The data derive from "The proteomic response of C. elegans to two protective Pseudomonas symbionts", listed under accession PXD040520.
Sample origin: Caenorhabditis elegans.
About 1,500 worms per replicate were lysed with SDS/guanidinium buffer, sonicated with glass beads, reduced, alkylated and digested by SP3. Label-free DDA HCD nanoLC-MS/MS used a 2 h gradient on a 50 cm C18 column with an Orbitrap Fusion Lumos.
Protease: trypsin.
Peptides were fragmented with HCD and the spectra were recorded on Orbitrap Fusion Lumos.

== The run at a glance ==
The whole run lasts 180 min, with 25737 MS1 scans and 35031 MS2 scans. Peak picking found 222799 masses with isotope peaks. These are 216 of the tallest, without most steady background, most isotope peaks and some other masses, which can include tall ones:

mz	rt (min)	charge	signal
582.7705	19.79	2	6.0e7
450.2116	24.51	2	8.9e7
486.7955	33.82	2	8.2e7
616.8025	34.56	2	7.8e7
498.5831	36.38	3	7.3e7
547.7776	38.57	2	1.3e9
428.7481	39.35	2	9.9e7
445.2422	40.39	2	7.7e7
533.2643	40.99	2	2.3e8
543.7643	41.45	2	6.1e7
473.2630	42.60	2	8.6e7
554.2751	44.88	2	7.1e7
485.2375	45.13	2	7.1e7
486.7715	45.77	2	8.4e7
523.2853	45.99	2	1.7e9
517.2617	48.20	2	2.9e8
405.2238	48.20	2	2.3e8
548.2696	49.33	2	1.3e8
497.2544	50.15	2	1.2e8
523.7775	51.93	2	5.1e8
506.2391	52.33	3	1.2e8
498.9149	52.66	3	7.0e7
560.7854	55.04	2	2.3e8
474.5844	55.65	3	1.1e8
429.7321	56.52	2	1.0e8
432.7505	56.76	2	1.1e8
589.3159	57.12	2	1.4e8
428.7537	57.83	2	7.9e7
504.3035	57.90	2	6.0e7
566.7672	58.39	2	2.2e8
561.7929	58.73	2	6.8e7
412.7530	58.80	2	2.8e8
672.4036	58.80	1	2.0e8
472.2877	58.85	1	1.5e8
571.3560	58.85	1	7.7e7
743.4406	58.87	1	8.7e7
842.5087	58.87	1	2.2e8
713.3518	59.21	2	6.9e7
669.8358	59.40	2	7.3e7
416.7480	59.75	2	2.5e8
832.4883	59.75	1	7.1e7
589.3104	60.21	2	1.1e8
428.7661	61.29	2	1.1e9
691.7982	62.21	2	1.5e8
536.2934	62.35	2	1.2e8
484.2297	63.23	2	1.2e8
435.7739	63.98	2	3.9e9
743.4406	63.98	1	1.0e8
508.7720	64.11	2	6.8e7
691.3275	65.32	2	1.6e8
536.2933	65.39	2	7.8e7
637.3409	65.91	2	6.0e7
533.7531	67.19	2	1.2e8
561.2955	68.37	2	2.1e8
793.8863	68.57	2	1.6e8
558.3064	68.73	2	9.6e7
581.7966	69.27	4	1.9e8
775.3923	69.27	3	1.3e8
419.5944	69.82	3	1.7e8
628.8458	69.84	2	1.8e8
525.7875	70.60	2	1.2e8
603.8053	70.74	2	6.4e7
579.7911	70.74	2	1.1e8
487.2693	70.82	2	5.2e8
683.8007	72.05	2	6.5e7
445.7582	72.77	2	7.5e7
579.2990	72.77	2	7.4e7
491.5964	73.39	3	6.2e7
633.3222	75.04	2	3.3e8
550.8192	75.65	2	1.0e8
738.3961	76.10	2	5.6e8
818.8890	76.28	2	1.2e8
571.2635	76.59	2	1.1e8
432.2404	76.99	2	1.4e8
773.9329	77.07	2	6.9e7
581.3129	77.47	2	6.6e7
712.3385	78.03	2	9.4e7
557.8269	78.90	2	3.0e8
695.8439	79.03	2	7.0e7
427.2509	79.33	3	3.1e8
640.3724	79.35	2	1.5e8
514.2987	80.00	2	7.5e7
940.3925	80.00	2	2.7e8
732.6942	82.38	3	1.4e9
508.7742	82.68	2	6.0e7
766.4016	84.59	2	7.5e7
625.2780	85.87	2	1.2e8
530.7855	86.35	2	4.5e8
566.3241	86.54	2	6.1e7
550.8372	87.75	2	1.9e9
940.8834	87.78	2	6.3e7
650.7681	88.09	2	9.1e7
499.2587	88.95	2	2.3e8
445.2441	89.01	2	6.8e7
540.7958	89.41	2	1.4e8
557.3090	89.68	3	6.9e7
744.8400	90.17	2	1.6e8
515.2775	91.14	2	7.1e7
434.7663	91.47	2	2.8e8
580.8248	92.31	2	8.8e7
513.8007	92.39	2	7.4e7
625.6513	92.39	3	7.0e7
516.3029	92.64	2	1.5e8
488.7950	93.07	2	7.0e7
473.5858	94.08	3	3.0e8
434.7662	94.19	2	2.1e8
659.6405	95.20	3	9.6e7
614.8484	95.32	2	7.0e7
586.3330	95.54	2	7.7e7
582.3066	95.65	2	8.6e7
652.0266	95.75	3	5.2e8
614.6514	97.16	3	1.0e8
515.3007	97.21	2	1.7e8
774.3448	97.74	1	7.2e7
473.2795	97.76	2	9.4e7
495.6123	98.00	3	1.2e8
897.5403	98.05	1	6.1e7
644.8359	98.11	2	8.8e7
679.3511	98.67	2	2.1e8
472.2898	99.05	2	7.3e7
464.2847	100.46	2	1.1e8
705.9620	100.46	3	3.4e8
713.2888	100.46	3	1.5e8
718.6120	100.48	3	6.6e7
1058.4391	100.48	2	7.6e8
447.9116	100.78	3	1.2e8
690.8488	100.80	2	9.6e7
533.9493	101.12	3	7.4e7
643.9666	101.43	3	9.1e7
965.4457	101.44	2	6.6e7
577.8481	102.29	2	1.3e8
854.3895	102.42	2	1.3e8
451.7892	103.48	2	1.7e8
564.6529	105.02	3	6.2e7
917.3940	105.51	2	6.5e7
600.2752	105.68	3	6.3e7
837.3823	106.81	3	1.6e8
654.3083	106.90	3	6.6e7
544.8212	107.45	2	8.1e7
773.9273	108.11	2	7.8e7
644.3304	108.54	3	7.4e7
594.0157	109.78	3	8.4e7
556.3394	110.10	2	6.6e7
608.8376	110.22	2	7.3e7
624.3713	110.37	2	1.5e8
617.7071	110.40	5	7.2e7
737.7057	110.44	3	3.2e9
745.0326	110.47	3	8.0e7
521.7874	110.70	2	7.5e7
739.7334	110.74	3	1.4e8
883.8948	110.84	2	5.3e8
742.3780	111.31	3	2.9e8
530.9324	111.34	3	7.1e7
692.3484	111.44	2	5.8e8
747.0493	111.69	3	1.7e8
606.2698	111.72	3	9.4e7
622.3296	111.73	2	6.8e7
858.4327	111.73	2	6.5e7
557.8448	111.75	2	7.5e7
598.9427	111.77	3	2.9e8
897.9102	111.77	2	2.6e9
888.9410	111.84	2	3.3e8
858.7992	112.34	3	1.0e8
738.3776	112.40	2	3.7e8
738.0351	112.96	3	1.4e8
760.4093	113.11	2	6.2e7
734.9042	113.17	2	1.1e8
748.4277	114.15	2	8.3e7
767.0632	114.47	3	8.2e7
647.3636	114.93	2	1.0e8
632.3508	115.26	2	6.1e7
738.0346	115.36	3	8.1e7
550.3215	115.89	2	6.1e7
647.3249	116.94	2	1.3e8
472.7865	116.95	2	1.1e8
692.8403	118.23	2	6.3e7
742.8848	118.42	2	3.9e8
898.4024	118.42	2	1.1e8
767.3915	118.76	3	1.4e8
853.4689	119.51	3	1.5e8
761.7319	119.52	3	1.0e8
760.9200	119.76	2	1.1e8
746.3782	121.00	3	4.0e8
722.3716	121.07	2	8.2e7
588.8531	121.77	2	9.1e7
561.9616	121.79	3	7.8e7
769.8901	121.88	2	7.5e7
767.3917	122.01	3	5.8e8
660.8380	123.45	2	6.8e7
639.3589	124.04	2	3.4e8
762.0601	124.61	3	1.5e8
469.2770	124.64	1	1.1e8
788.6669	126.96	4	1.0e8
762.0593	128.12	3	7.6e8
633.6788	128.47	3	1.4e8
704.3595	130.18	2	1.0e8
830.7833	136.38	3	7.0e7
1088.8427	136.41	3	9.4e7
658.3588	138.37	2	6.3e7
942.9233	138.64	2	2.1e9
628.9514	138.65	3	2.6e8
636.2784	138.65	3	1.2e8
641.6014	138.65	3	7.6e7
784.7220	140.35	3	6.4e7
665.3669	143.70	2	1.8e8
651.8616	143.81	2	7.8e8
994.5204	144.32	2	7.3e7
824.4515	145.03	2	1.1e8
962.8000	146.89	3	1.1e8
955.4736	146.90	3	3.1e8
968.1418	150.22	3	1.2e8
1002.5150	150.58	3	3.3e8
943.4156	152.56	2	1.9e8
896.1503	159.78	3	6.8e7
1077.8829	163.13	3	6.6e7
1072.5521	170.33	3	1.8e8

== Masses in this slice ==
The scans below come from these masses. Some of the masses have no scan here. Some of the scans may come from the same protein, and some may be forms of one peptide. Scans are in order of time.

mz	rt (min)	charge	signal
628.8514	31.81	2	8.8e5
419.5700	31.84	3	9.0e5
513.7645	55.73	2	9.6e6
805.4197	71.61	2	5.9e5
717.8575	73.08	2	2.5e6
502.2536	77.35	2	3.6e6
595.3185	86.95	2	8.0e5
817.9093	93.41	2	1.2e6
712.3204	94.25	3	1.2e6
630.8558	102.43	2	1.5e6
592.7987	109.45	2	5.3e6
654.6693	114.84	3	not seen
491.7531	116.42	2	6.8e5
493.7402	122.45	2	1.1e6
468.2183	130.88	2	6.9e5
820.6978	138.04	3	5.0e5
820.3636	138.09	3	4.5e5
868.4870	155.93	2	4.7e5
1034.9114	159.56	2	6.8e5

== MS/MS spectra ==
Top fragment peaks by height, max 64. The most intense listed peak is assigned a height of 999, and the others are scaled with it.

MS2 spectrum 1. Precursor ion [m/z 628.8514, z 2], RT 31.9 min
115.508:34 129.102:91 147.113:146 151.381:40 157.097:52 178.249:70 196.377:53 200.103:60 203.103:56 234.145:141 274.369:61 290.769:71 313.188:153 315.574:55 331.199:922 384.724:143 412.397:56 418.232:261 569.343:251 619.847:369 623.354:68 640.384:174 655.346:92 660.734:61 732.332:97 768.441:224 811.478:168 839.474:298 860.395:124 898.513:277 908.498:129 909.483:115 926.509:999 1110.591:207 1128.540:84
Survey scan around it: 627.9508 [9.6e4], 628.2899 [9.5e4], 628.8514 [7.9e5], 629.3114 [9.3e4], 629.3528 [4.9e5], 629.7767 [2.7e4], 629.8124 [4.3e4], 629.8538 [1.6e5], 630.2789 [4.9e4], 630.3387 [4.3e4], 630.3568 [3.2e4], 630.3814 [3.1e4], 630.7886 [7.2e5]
Call: RVALEAQASPSK (high)
From: Uncharacterized protein (C48E7.1, O02082)
Ions assigned: 147.113 = y1, 234.145 = y2, 331.199 = y3, 418.232 = y4, 569.343 = b5, 640.384 = b6, 768.441 = b7, 384.724 = b7^2, 839.474 = b8, 926.509 = b9, 1110.591 = b11, 129.102 = y1-H2O, 313.188 = y3-H2O, 623.354 = b6-NH3, 908.498 = b9-H2O, 909.483 = b9-NH3, 811.478 = a8, 898.513 = a9, 619.847 = precursor-H2O^2, 200.103 = AQ internal

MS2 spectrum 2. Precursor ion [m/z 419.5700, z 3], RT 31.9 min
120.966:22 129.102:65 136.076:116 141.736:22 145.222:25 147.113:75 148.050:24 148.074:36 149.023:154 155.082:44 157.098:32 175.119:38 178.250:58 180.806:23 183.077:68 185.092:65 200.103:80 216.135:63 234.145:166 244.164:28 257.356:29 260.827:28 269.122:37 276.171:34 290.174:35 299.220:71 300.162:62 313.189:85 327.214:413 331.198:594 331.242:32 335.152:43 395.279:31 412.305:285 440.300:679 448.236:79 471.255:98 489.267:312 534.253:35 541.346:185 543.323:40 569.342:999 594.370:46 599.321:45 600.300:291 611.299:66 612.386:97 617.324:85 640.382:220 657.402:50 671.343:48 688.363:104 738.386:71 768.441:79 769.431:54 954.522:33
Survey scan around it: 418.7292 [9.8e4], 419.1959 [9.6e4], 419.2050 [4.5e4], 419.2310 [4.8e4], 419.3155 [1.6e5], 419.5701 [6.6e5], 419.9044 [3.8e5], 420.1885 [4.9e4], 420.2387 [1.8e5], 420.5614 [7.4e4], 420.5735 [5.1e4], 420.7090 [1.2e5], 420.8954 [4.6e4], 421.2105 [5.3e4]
The same neutral mass as scan 1, in a different charge state and at about the same time. Shared peaks include that scan's b5, b6, b7, y1, y2 and y3.
Call: RVALEAQASPSK (high)
From: Uncharacterized protein (C48E7.1, O02082)
Ions assigned: 147.113 = y1, 234.145 = y2, 331.198 = y3, 489.267 = y5, 617.324 = y6, 688.363 = y7, 327.214 = b3, 440.300 = b4, 569.342 = b5, 640.382 = b6, 768.441 = b7, 129.102 = y1-H2O, 216.135 = y2-H2O, 313.189 = y3-H2O, 157.098 = y3-H2O^2, 471.255 = y5-H2O, 599.321 = y6-H2O, 600.300 = y6-NH3, 300.162 = y6-H2O^2, 671.343 = y7-NH3, 276.171 = b5-H2O^2, 299.220 = a3, 412.305 = a4, 541.346 = a5, 612.386 = a6, 185.092 = SP internal, 200.103 = AQ internal

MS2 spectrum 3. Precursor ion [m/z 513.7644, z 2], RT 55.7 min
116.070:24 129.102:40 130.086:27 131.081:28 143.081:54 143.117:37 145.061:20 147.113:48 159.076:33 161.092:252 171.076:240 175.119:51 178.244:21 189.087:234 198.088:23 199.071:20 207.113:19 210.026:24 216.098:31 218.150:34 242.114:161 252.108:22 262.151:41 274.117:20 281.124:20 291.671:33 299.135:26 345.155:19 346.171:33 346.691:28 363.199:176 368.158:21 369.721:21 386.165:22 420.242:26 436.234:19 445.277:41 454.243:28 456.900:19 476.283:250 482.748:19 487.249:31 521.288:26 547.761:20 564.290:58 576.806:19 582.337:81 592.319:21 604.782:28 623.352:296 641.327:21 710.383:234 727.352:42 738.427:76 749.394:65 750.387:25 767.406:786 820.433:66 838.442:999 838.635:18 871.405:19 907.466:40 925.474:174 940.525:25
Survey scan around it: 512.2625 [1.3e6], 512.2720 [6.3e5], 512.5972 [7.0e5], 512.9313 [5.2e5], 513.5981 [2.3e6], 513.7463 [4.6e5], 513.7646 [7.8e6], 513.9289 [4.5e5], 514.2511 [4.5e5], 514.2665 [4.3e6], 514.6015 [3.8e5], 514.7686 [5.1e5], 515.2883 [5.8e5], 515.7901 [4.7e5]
Call: TSAGSFITSR (high)
From: Proteasome subunit beta (pbs-1, Q966I8)
Ions assigned: 175.119 = y1, 262.151 = y2, 363.199 = y3, 476.283 = y4, 623.352 = y5, 710.383 = y6, 767.406 = y7, 838.442 = y8, 925.474 = y9, 189.087 = b2, 346.171 = y3-NH3, 346.691 = y6-H2O^2, 749.394 = y7-H2O, 820.433 = y8-H2O, 907.466 = y9-H2O, 171.076 = b2-H2O, 242.114 = b3-H2O, 299.135 = b4-H2O, 386.165 = b5-H2O, 161.092 = a2, 131.081 = SA-CO internal, 145.061 = GS internal, 159.076 = SA internal, 198.088 = SAG-H2O internal, 216.098 = SAG internal

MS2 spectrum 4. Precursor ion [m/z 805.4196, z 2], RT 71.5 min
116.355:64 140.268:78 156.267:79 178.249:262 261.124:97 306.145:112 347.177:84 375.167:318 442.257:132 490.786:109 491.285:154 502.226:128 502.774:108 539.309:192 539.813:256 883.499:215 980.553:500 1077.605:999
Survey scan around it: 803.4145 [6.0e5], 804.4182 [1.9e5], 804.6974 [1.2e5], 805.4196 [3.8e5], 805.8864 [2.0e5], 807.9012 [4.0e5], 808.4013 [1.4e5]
Call: ASPYNPPPPSSQVIR (low)
From: Vinculin (deb-1, P19826), if the peptide is right
Ions assigned: 883.499 = y8, 442.257 = y8^2, 980.553 = y9, 490.786 = y9^2, 1077.605 = y10, 539.309 = y10^2, 261.124 = PY internal, 375.167 = PYN internal, 539.813 = y10^2 M+1

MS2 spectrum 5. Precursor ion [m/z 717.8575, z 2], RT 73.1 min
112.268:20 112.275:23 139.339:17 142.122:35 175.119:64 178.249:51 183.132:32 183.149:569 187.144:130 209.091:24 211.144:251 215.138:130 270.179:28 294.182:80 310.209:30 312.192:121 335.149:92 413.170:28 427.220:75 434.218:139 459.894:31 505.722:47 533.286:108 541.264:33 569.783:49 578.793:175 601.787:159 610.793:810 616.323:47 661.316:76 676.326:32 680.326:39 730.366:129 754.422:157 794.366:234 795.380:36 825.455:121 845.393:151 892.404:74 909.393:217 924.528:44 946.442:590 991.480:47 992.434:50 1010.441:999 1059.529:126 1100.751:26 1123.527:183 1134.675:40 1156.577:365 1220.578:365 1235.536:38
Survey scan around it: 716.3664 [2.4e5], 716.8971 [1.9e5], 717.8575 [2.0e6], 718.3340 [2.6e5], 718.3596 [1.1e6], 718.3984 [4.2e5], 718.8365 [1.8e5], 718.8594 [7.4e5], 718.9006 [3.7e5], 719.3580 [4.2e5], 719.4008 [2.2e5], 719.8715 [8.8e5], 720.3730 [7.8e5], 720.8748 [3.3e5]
Call: ITPITDNM(ox)VVC(cam)R (high)
From: Proteasome subunit beta (pbs-1, Q966I8)
Ions assigned: 175.119 = y1, 335.149 = y2, 434.218 = y3, 533.286 = y4, 680.326 = y5, 794.366 = y6, 909.393 = y7, 1010.441 = y8, 505.722 = y8^2, 1123.527 = y9, 1220.578 = y10, 610.793 = y10^2, 661.316 = y11^2, 215.138 = b2, 312.192 = b3, 616.323 = y5-CH4SO, 730.366 = y6-CH4SO, 845.393 = y7-CH4SO, 946.442 = y8-CH4SO, 992.434 = y8-H2O, 1059.529 = y9-CH4SO, 1156.577 = y10-CH4SO, 578.793 = y10-CH4SO^2, 601.787 = y10-H2O^2, 294.182 = b3-H2O, 187.144 = a2, 183.149 = PI-CO internal, 211.144 = PI internal, 427.220 = PITD internal, 541.264 = PITDN internal

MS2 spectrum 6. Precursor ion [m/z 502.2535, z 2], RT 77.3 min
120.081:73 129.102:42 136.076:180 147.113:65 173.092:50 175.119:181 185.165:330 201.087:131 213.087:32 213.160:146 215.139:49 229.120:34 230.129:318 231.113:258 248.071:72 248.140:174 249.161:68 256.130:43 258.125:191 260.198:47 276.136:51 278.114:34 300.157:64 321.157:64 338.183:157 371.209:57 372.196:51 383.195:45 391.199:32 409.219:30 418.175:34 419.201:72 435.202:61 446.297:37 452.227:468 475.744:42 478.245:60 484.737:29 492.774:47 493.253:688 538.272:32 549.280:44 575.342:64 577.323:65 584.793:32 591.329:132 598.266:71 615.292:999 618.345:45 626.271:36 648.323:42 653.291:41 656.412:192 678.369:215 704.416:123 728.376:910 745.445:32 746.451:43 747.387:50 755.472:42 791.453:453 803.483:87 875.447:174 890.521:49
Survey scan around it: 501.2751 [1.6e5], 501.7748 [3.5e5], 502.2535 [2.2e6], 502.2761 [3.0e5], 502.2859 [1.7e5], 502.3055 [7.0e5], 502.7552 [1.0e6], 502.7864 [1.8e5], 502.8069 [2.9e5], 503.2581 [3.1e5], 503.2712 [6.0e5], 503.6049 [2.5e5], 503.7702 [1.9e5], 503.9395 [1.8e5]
Call: QFLYNYR (high)
From: Proteasome subunit beta (pbs-1, Q966I8)
Ions assigned: 175.119 = y1, 338.183 = y2, 452.227 = y3, 615.292 = y4, 728.376 = y5, 875.447 = y6, 276.136 = b2, 321.157 = y2-NH3, 435.202 = y3-NH3, 598.266 = y4-NH3, 258.125 = b2-H2O, 371.209 = b3-H2O, 372.196 = b3-NH3, 648.323 = b5-H2O, 248.140 = a2, 493.253 = precursor-H2O^2, 278.114 = YN internal, 391.199 = LYN internal, 538.272 = FLYN internal, 120.081 = F immonium, 136.076 = Y immonium

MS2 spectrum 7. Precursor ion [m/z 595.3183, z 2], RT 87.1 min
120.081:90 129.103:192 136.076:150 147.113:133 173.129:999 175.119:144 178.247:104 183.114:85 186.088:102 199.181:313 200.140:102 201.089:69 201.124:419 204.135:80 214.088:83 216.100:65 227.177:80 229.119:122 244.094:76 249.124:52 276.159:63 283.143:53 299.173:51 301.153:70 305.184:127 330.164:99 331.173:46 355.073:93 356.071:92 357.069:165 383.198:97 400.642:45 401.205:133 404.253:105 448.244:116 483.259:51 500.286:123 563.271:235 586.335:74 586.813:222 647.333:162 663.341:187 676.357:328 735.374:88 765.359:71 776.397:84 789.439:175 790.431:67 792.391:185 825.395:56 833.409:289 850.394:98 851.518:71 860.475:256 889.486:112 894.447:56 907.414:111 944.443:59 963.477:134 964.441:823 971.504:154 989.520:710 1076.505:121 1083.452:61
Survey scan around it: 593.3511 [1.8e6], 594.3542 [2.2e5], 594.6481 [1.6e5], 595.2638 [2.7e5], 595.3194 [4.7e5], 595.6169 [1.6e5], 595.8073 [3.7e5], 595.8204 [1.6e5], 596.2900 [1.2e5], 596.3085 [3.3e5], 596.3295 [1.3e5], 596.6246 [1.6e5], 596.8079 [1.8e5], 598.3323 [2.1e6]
Call: TVEAILDTAEK (high)
From: Vinculin (deb-1, P19826)
Ions assigned: 147.113 = y1, 276.159 = y2, 448.244 = y4, 563.271 = y5, 676.357 = y6, 789.439 = y7, 860.475 = y8, 989.520 = y9, 201.124 = b2, 330.164 = b3, 401.205 = b4, 129.103 = y1-H2O, 971.504 = y9-H2O, 183.114 = b2-H2O, 383.198 = b4-H2O, 173.129 = a2, 586.813 = precursor-NH3^2, 199.181 = IL-CO internal, 201.089 = EA internal, 227.177 = IL internal, 229.119 = VE internal

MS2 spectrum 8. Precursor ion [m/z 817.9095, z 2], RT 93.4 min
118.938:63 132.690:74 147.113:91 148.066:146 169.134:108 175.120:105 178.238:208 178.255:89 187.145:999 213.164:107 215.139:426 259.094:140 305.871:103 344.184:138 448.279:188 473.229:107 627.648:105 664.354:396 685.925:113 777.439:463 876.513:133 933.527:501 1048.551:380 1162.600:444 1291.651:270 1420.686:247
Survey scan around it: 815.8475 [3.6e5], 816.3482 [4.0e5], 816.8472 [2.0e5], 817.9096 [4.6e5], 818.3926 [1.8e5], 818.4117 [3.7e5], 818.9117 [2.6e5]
Call: TLEENN(deam)GVLTDSTLK (high)
From: Protein phosphatase ppm-1.A (ppm-1.A, Q19775)
Ions assigned: 147.113 = y1, 448.279 = y4, 664.354 = y6, 777.439 = y7, 876.513 = y8, 933.527 = y9, 1048.551 = y10, 1162.600 = y11, 1291.651 = y12, 1420.686 = y13, 215.139 = b2, 344.184 = b3, 473.229 = b4, 187.145 = a2, 259.094 = EE internal

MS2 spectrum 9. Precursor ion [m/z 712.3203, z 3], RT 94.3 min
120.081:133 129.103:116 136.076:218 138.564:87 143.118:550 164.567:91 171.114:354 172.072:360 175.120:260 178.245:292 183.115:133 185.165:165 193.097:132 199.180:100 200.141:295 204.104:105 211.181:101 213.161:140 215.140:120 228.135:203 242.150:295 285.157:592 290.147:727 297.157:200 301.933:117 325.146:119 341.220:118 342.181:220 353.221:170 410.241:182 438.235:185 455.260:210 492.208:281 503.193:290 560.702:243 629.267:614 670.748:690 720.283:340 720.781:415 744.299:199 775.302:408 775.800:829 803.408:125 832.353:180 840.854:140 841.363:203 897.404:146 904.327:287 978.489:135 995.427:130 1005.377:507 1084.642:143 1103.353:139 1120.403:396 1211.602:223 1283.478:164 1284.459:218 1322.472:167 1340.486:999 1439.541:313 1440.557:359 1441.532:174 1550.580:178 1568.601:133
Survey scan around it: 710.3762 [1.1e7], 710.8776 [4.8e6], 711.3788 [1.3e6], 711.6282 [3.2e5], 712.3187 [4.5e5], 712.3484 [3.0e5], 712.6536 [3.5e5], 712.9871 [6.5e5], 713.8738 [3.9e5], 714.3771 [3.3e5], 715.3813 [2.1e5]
Call: AVGNLIQVGYDTC(cam)DHSDDR (high)
From: Vinculin (deb-1, P19826)
Ions assigned: 175.120 = y1, 290.147 = y2, 492.208 = y4, 629.267 = y5, 744.299 = y6, 904.327 = y7, 1005.377 = y8, 503.193 = y8^2, 1120.403 = y9, 560.702 = y9^2, 1283.478 = y10, 1340.486 = y11, 670.748 = y11^2, 1439.541 = y12, 720.283 = y12^2, 840.854 = y14^2, 897.404 = y15^2, 171.114 = b2, 228.135 = b3, 342.181 = b4, 455.260 = b5, 1322.472 = y11-H2O, 1550.580 = y13-NH3, 775.302 = y13-H2O^2, 775.800 = y13-NH3^2, 438.235 = b5-NH3, 143.118 = a2, 200.141 = a3, 172.072 = GN internal, 242.150 = IQ internal, 285.157 = GNL internal, 341.220 = NLI internal, 136.076 = Y immonium, 720.781 = y12^2 M+1

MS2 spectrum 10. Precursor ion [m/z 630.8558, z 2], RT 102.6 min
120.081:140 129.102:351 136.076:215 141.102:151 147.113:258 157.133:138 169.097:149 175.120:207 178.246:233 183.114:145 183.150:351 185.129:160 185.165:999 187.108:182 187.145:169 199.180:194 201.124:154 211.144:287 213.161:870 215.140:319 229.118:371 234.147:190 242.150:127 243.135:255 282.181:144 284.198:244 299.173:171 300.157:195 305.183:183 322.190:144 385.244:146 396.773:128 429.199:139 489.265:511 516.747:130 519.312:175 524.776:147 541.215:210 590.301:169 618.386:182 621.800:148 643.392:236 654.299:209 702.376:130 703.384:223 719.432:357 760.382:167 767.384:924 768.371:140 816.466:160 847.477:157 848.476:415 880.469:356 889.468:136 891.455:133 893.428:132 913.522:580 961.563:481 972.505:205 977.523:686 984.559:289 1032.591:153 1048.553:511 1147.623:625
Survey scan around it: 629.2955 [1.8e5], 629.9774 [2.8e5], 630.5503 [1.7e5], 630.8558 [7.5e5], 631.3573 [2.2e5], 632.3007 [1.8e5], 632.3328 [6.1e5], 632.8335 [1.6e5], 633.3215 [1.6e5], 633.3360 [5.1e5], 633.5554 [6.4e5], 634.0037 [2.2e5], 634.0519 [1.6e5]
Call: VIAPILIC(cam)SM(ox)K (high)
From: Vinculin (deb-1, P19826)
Ions assigned: 147.113 = y1, 541.215 = y4, 654.299 = y5, 767.384 = y6, 880.469 = y7, 977.523 = y8, 489.265 = y8^2, 1048.553 = y9, 524.776 = y9^2, 213.161 = b2, 284.198 = b3, 129.102 = y1-H2O, 590.301 = y5-CH4SO, 703.384 = y6-CH4SO, 816.466 = y7-CH4SO, 913.522 = y8-CH4SO, 984.559 = y9-CH4SO, 185.165 = a2, 282.181 = IAP internal

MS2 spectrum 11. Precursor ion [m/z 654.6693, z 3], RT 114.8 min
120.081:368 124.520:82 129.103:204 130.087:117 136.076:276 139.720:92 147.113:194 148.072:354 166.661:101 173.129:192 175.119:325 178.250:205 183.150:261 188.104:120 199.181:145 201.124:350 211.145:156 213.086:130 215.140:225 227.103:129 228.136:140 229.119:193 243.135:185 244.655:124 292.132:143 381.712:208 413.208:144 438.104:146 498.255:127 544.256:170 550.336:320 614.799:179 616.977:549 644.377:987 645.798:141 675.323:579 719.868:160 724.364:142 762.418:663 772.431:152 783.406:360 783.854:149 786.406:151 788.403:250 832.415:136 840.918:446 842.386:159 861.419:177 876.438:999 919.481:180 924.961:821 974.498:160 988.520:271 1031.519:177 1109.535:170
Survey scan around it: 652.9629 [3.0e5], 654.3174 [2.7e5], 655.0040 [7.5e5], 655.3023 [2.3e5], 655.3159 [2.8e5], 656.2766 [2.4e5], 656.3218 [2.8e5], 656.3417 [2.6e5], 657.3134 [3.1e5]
Call: LPADQQLVSPEPDVYIR plus a sodium ion in place of a proton (+21.982 Da), site not determined (fairly high)
From: Protein phosphatase ppm-1.A (ppm-1.A, Q19775)
Ions assigned: 175.119 = y1, 550.336 = y4, 762.418 = y6, 381.712 = y6^2, 988.520 = y8, 840.918 = y14^2, 876.438 = y15^2, 924.961 = y16^2, 616.977 = y16^3, 211.145 = b2, 788.403 = b7, 974.498 = b9, 832.415 = y14-NH3^2, 183.150 = a2, 413.208 = VSPE internal, 136.076 = Y immonium

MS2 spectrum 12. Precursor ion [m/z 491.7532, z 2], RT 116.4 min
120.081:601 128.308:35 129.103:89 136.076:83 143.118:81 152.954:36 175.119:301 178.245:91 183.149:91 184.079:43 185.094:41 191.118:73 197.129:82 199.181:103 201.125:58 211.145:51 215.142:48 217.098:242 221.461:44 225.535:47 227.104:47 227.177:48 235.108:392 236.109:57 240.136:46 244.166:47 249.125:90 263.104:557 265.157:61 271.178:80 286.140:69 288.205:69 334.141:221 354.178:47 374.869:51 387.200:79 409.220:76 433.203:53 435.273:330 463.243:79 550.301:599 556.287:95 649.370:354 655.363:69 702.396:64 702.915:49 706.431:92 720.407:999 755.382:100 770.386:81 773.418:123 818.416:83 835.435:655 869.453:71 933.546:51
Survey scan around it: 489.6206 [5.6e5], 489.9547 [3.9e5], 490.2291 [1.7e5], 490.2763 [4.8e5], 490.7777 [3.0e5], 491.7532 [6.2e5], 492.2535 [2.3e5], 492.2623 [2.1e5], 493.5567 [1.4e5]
Call: FDAVDFIR (high)
From: DRIM domain-containing protein (utp-20, Q19545)
Ions assigned: 175.119 = y1, 288.205 = y2, 435.273 = y3, 550.301 = y4, 649.370 = y5, 720.407 = y6, 835.435 = y7, 263.104 = b2, 334.141 = b3, 271.178 = y2-NH3, 702.396 = y6-H2O, 818.416 = y7-NH3, 409.220 = y7-H2O^2, 235.108 = a2, 286.140 = DAV internal, 120.081 = F immonium

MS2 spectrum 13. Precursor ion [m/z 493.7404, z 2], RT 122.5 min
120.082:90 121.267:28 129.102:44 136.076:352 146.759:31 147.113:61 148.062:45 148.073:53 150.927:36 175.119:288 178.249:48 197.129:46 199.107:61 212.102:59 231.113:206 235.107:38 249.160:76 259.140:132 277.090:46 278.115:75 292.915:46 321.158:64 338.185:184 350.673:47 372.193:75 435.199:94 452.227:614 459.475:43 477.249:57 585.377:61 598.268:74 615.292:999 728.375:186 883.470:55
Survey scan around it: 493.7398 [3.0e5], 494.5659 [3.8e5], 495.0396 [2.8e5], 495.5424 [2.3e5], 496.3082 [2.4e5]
Compared with scan 6, the neutral mass is about 17.03 Da lighter. The peaks in common include scan 6's y1, y2, y3, y4 and y5.
Call: (pyro)-QFLYNYR (high)
From: Proteasome subunit beta (pbs-1, Q966I8)
Ions assigned: 175.119 = y1, 338.185 = y2, 452.227 = y3, 615.292 = y4, 728.375 = y5, 372.193 = b3, 321.158 = y2-NH3, 435.199 = y3-NH3, 598.268 = y4-NH3, 231.113 = a2, 278.115 = YN internal, 120.082 = F immonium, 136.076 = Y immonium

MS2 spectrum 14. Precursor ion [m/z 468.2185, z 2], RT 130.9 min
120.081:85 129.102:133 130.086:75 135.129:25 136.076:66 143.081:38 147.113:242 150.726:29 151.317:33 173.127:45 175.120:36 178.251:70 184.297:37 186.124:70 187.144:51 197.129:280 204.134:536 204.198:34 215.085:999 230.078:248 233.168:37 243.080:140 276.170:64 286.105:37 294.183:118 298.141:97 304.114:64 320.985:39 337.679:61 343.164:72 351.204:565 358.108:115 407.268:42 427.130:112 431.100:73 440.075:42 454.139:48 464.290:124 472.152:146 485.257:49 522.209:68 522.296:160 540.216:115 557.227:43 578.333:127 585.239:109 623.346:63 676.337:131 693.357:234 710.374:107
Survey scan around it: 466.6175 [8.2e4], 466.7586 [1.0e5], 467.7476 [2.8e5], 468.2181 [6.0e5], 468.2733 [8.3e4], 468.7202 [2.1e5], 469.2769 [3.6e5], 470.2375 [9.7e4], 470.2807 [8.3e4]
Call: C(pyrocam)VDNIFGK (medium)
From: Uncharacterized protein (C48E7.1, O02082), if the peptide is right
Ions assigned: 147.113 = y1, 204.134 = y2, 351.204 = y3, 464.290 = y4, 578.333 = y5, 693.357 = y6, 243.080 = b2, 358.108 = b3, 472.152 = b4, 585.239 = b5, 129.102 = y1-H2O, 130.086 = y1-NH3, 186.124 = y2-H2O, 676.337 = y6-NH3, 454.139 = b4-H2O, 215.085 = a2, 230.078 = DN internal, 343.164 = DNI internal, 120.081 = F immonium

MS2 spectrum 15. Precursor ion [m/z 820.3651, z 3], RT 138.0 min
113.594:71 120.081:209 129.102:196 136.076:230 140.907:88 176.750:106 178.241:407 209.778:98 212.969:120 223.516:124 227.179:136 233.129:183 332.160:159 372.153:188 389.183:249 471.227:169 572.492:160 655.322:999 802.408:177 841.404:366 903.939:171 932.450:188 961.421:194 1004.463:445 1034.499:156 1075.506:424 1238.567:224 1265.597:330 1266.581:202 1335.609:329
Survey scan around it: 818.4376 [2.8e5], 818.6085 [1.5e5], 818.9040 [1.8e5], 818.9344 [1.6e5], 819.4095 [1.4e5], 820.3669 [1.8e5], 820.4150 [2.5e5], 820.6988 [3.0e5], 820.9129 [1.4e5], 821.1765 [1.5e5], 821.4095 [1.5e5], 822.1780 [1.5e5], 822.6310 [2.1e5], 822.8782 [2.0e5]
Call: DQQVATM(ox)GYNPYAYWPYYGR (fairly high)
From: Uncharacterized protein (C48E7.1, O02082)
Ions assigned: 655.322 = y5, 841.404 = y6, 1004.463 = y7, 1075.506 = y8, 1238.567 = y9, 1335.609 = y10, 372.153 = b3, 471.227 = b4, 332.160 = PYA internal, 136.076 = Y immonium

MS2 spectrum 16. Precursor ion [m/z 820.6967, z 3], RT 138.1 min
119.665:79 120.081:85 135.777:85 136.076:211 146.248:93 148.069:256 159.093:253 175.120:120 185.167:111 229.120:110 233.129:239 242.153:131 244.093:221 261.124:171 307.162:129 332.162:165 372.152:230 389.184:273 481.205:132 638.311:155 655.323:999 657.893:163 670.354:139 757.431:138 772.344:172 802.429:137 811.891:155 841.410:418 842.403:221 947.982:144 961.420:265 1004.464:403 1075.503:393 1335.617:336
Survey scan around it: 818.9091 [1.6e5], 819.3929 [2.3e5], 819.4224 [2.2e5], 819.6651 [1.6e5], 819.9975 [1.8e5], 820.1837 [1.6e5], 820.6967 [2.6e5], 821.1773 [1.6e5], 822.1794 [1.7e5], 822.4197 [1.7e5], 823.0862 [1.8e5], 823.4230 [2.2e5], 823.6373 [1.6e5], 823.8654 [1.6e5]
Call: DQQVATM(ox)GYNPYAYWPYYGR at M+1 (fairly high)
From: Uncharacterized protein (C48E7.1, O02082)
Ions assigned: 175.120 = y1, 655.323 = y5, 841.410 = y6, 1004.464 = y7, 1075.503 = y8, 1335.617 = y10, 244.093 = b2, 372.152 = b3, 233.129 = PY-CO internal, 261.124 = PY internal, 332.162 = PYA internal, 136.076 = Y immonium, 159.093 = W immonium

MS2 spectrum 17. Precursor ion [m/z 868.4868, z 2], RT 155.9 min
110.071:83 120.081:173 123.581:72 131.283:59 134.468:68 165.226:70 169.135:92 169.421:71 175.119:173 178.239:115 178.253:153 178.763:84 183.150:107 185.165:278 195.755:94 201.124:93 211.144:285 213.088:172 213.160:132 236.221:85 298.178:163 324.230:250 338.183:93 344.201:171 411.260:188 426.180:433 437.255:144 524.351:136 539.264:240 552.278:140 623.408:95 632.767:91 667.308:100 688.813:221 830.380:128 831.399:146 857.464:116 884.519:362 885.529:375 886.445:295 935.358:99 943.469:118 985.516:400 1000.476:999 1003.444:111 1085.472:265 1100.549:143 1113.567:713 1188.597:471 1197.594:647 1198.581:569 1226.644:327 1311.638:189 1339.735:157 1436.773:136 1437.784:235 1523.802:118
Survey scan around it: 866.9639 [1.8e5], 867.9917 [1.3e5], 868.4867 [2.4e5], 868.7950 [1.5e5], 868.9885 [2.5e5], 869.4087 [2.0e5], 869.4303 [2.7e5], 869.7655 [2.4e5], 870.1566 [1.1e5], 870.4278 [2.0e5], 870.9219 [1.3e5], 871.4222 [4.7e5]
Call: VISPLLLGLYDDYVR (high)
From: DRIM domain-containing protein (utp-20, Q19545)
Ions assigned: 175.119 = y1, 437.255 = y3, 552.278 = y4, 667.308 = y5, 830.380 = y6, 943.469 = y7, 1000.476 = y8, 1113.567 = y9, 1226.644 = y10, 1339.735 = y11, 1436.773 = y12, 1523.802 = y13, 213.160 = b2, 623.408 = b6, 185.165 = a2, 298.178 = ISP internal, 324.230 = PLL internal, 411.260 = ISPL internal, 1437.784 = y12 M+1

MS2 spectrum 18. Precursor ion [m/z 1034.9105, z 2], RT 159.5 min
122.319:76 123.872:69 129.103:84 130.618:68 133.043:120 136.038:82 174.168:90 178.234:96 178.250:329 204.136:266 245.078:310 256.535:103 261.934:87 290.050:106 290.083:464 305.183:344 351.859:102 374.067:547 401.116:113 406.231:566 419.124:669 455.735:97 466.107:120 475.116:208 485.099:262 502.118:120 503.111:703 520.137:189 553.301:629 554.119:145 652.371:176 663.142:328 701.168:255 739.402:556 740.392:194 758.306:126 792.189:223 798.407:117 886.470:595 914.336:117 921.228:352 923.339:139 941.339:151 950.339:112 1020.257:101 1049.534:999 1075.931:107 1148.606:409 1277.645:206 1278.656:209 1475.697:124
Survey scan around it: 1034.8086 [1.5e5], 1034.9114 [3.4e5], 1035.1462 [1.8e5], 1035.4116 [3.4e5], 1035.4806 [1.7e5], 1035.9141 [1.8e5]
Call: C(pyrocam)DDEC(cam)EEVYFSVFTTGK (medium)
From: Uncharacterized protein (C48E7.1, O02082), if the peptide is right
Ions assigned: 204.136 = y2, 305.183 = y3, 406.231 = y4, 553.301 = y5, 652.371 = y6, 739.402 = y7, 886.470 = y8, 1049.534 = y9, 1148.606 = y10, 1277.645 = y11, 374.067 = b3, 503.111 = b4, 663.142 = b5, 792.189 = b6, 921.228 = b7, 129.103 = y1-H2O, 485.099 = b4-H2O, 475.116 = a4, 245.078 = DE internal, 290.083 = EC(cam) internal, 401.116 = EC(cam)E-H2O internal, 419.124 = EC(cam)E internal, 520.137 = DDEC(cam) internal, 133.043 = C(cam) immonium, 1278.656 = y11 M+1

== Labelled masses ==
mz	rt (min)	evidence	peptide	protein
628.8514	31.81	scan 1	RVALEAQASPSK	C48E7.1
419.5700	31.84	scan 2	RVALEAQASPSK	C48E7.1
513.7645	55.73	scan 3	TSAGSFITSR	pbs-1
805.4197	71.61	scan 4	ASPYNPPPPSSQVIR (uncertain)	deb-1, if the peptide is right
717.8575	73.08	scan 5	ITPITDNM(ox)VVC(cam)R	pbs-1
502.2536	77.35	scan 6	QFLYNYR	pbs-1
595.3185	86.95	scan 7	TVEAILDTAEK	deb-1
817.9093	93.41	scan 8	TLEENN(deam)GVLTDSTLK	ppm-1.A
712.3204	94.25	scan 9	AVGNLIQVGYDTC(cam)DHSDDR	deb-1
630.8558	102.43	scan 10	VIAPILIC(cam)SM(ox)K	deb-1
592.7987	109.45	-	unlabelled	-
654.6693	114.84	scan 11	LPADQQLVSPEPDVYIR with a sodium ion in place of a proton (+21.982 Da); the site is not settled	ppm-1.A
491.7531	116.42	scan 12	FDAVDFIR	utp-20
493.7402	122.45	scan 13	(pyro)-QFLYNYR	pbs-1
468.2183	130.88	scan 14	C(pyrocam)VDNIFGK (uncertain)	C48E7.1, if the peptide is right
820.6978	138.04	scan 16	DQQVATM(ox)GYNPYAYWPYYGR at M+1	C48E7.1
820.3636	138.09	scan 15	DQQVATM(ox)GYNPYAYWPYYGR	C48E7.1
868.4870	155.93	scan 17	VISPLLLGLYDDYVR	utp-20
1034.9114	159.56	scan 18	C(pyrocam)DDEC(cam)EEVYFSVFTTGK (uncertain)	C48E7.1, if the peptide is right

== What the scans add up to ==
- Scans 1, 2, 15 and 16: 2 peptides of Uncharacterized protein (C48E7.1, O02082). These scans cover residues 142-173 of its 174 residues. Scans 14 and 18 may belong here too.
- Scans 3, 5, 6 and 13: 3 peptides of Proteasome subunit beta (pbs-1, Q966I8). These scans cover residues 46-55, 60-71 and 111-117 of its 242 residues.
- Scans 7, 9 and 10: 3 peptides of Vinculin (deb-1, P19826). These scans cover residues 129-147, 279-289 and 634-644 of its 1090 residues. Scan 4 may belong here too.
- Scans 8 and 11: 2 peptides of Protein phosphatase ppm-1.A (ppm-1.A, Q19775). These scans cover residues 176-190 and 298-314 of its 468 residues.
- Scans 12 and 17: 2 peptides of DRIM domain-containing protein (utp-20, Q19545). These scans cover residues 833-847 and 2387-2394 of its 2637 residues.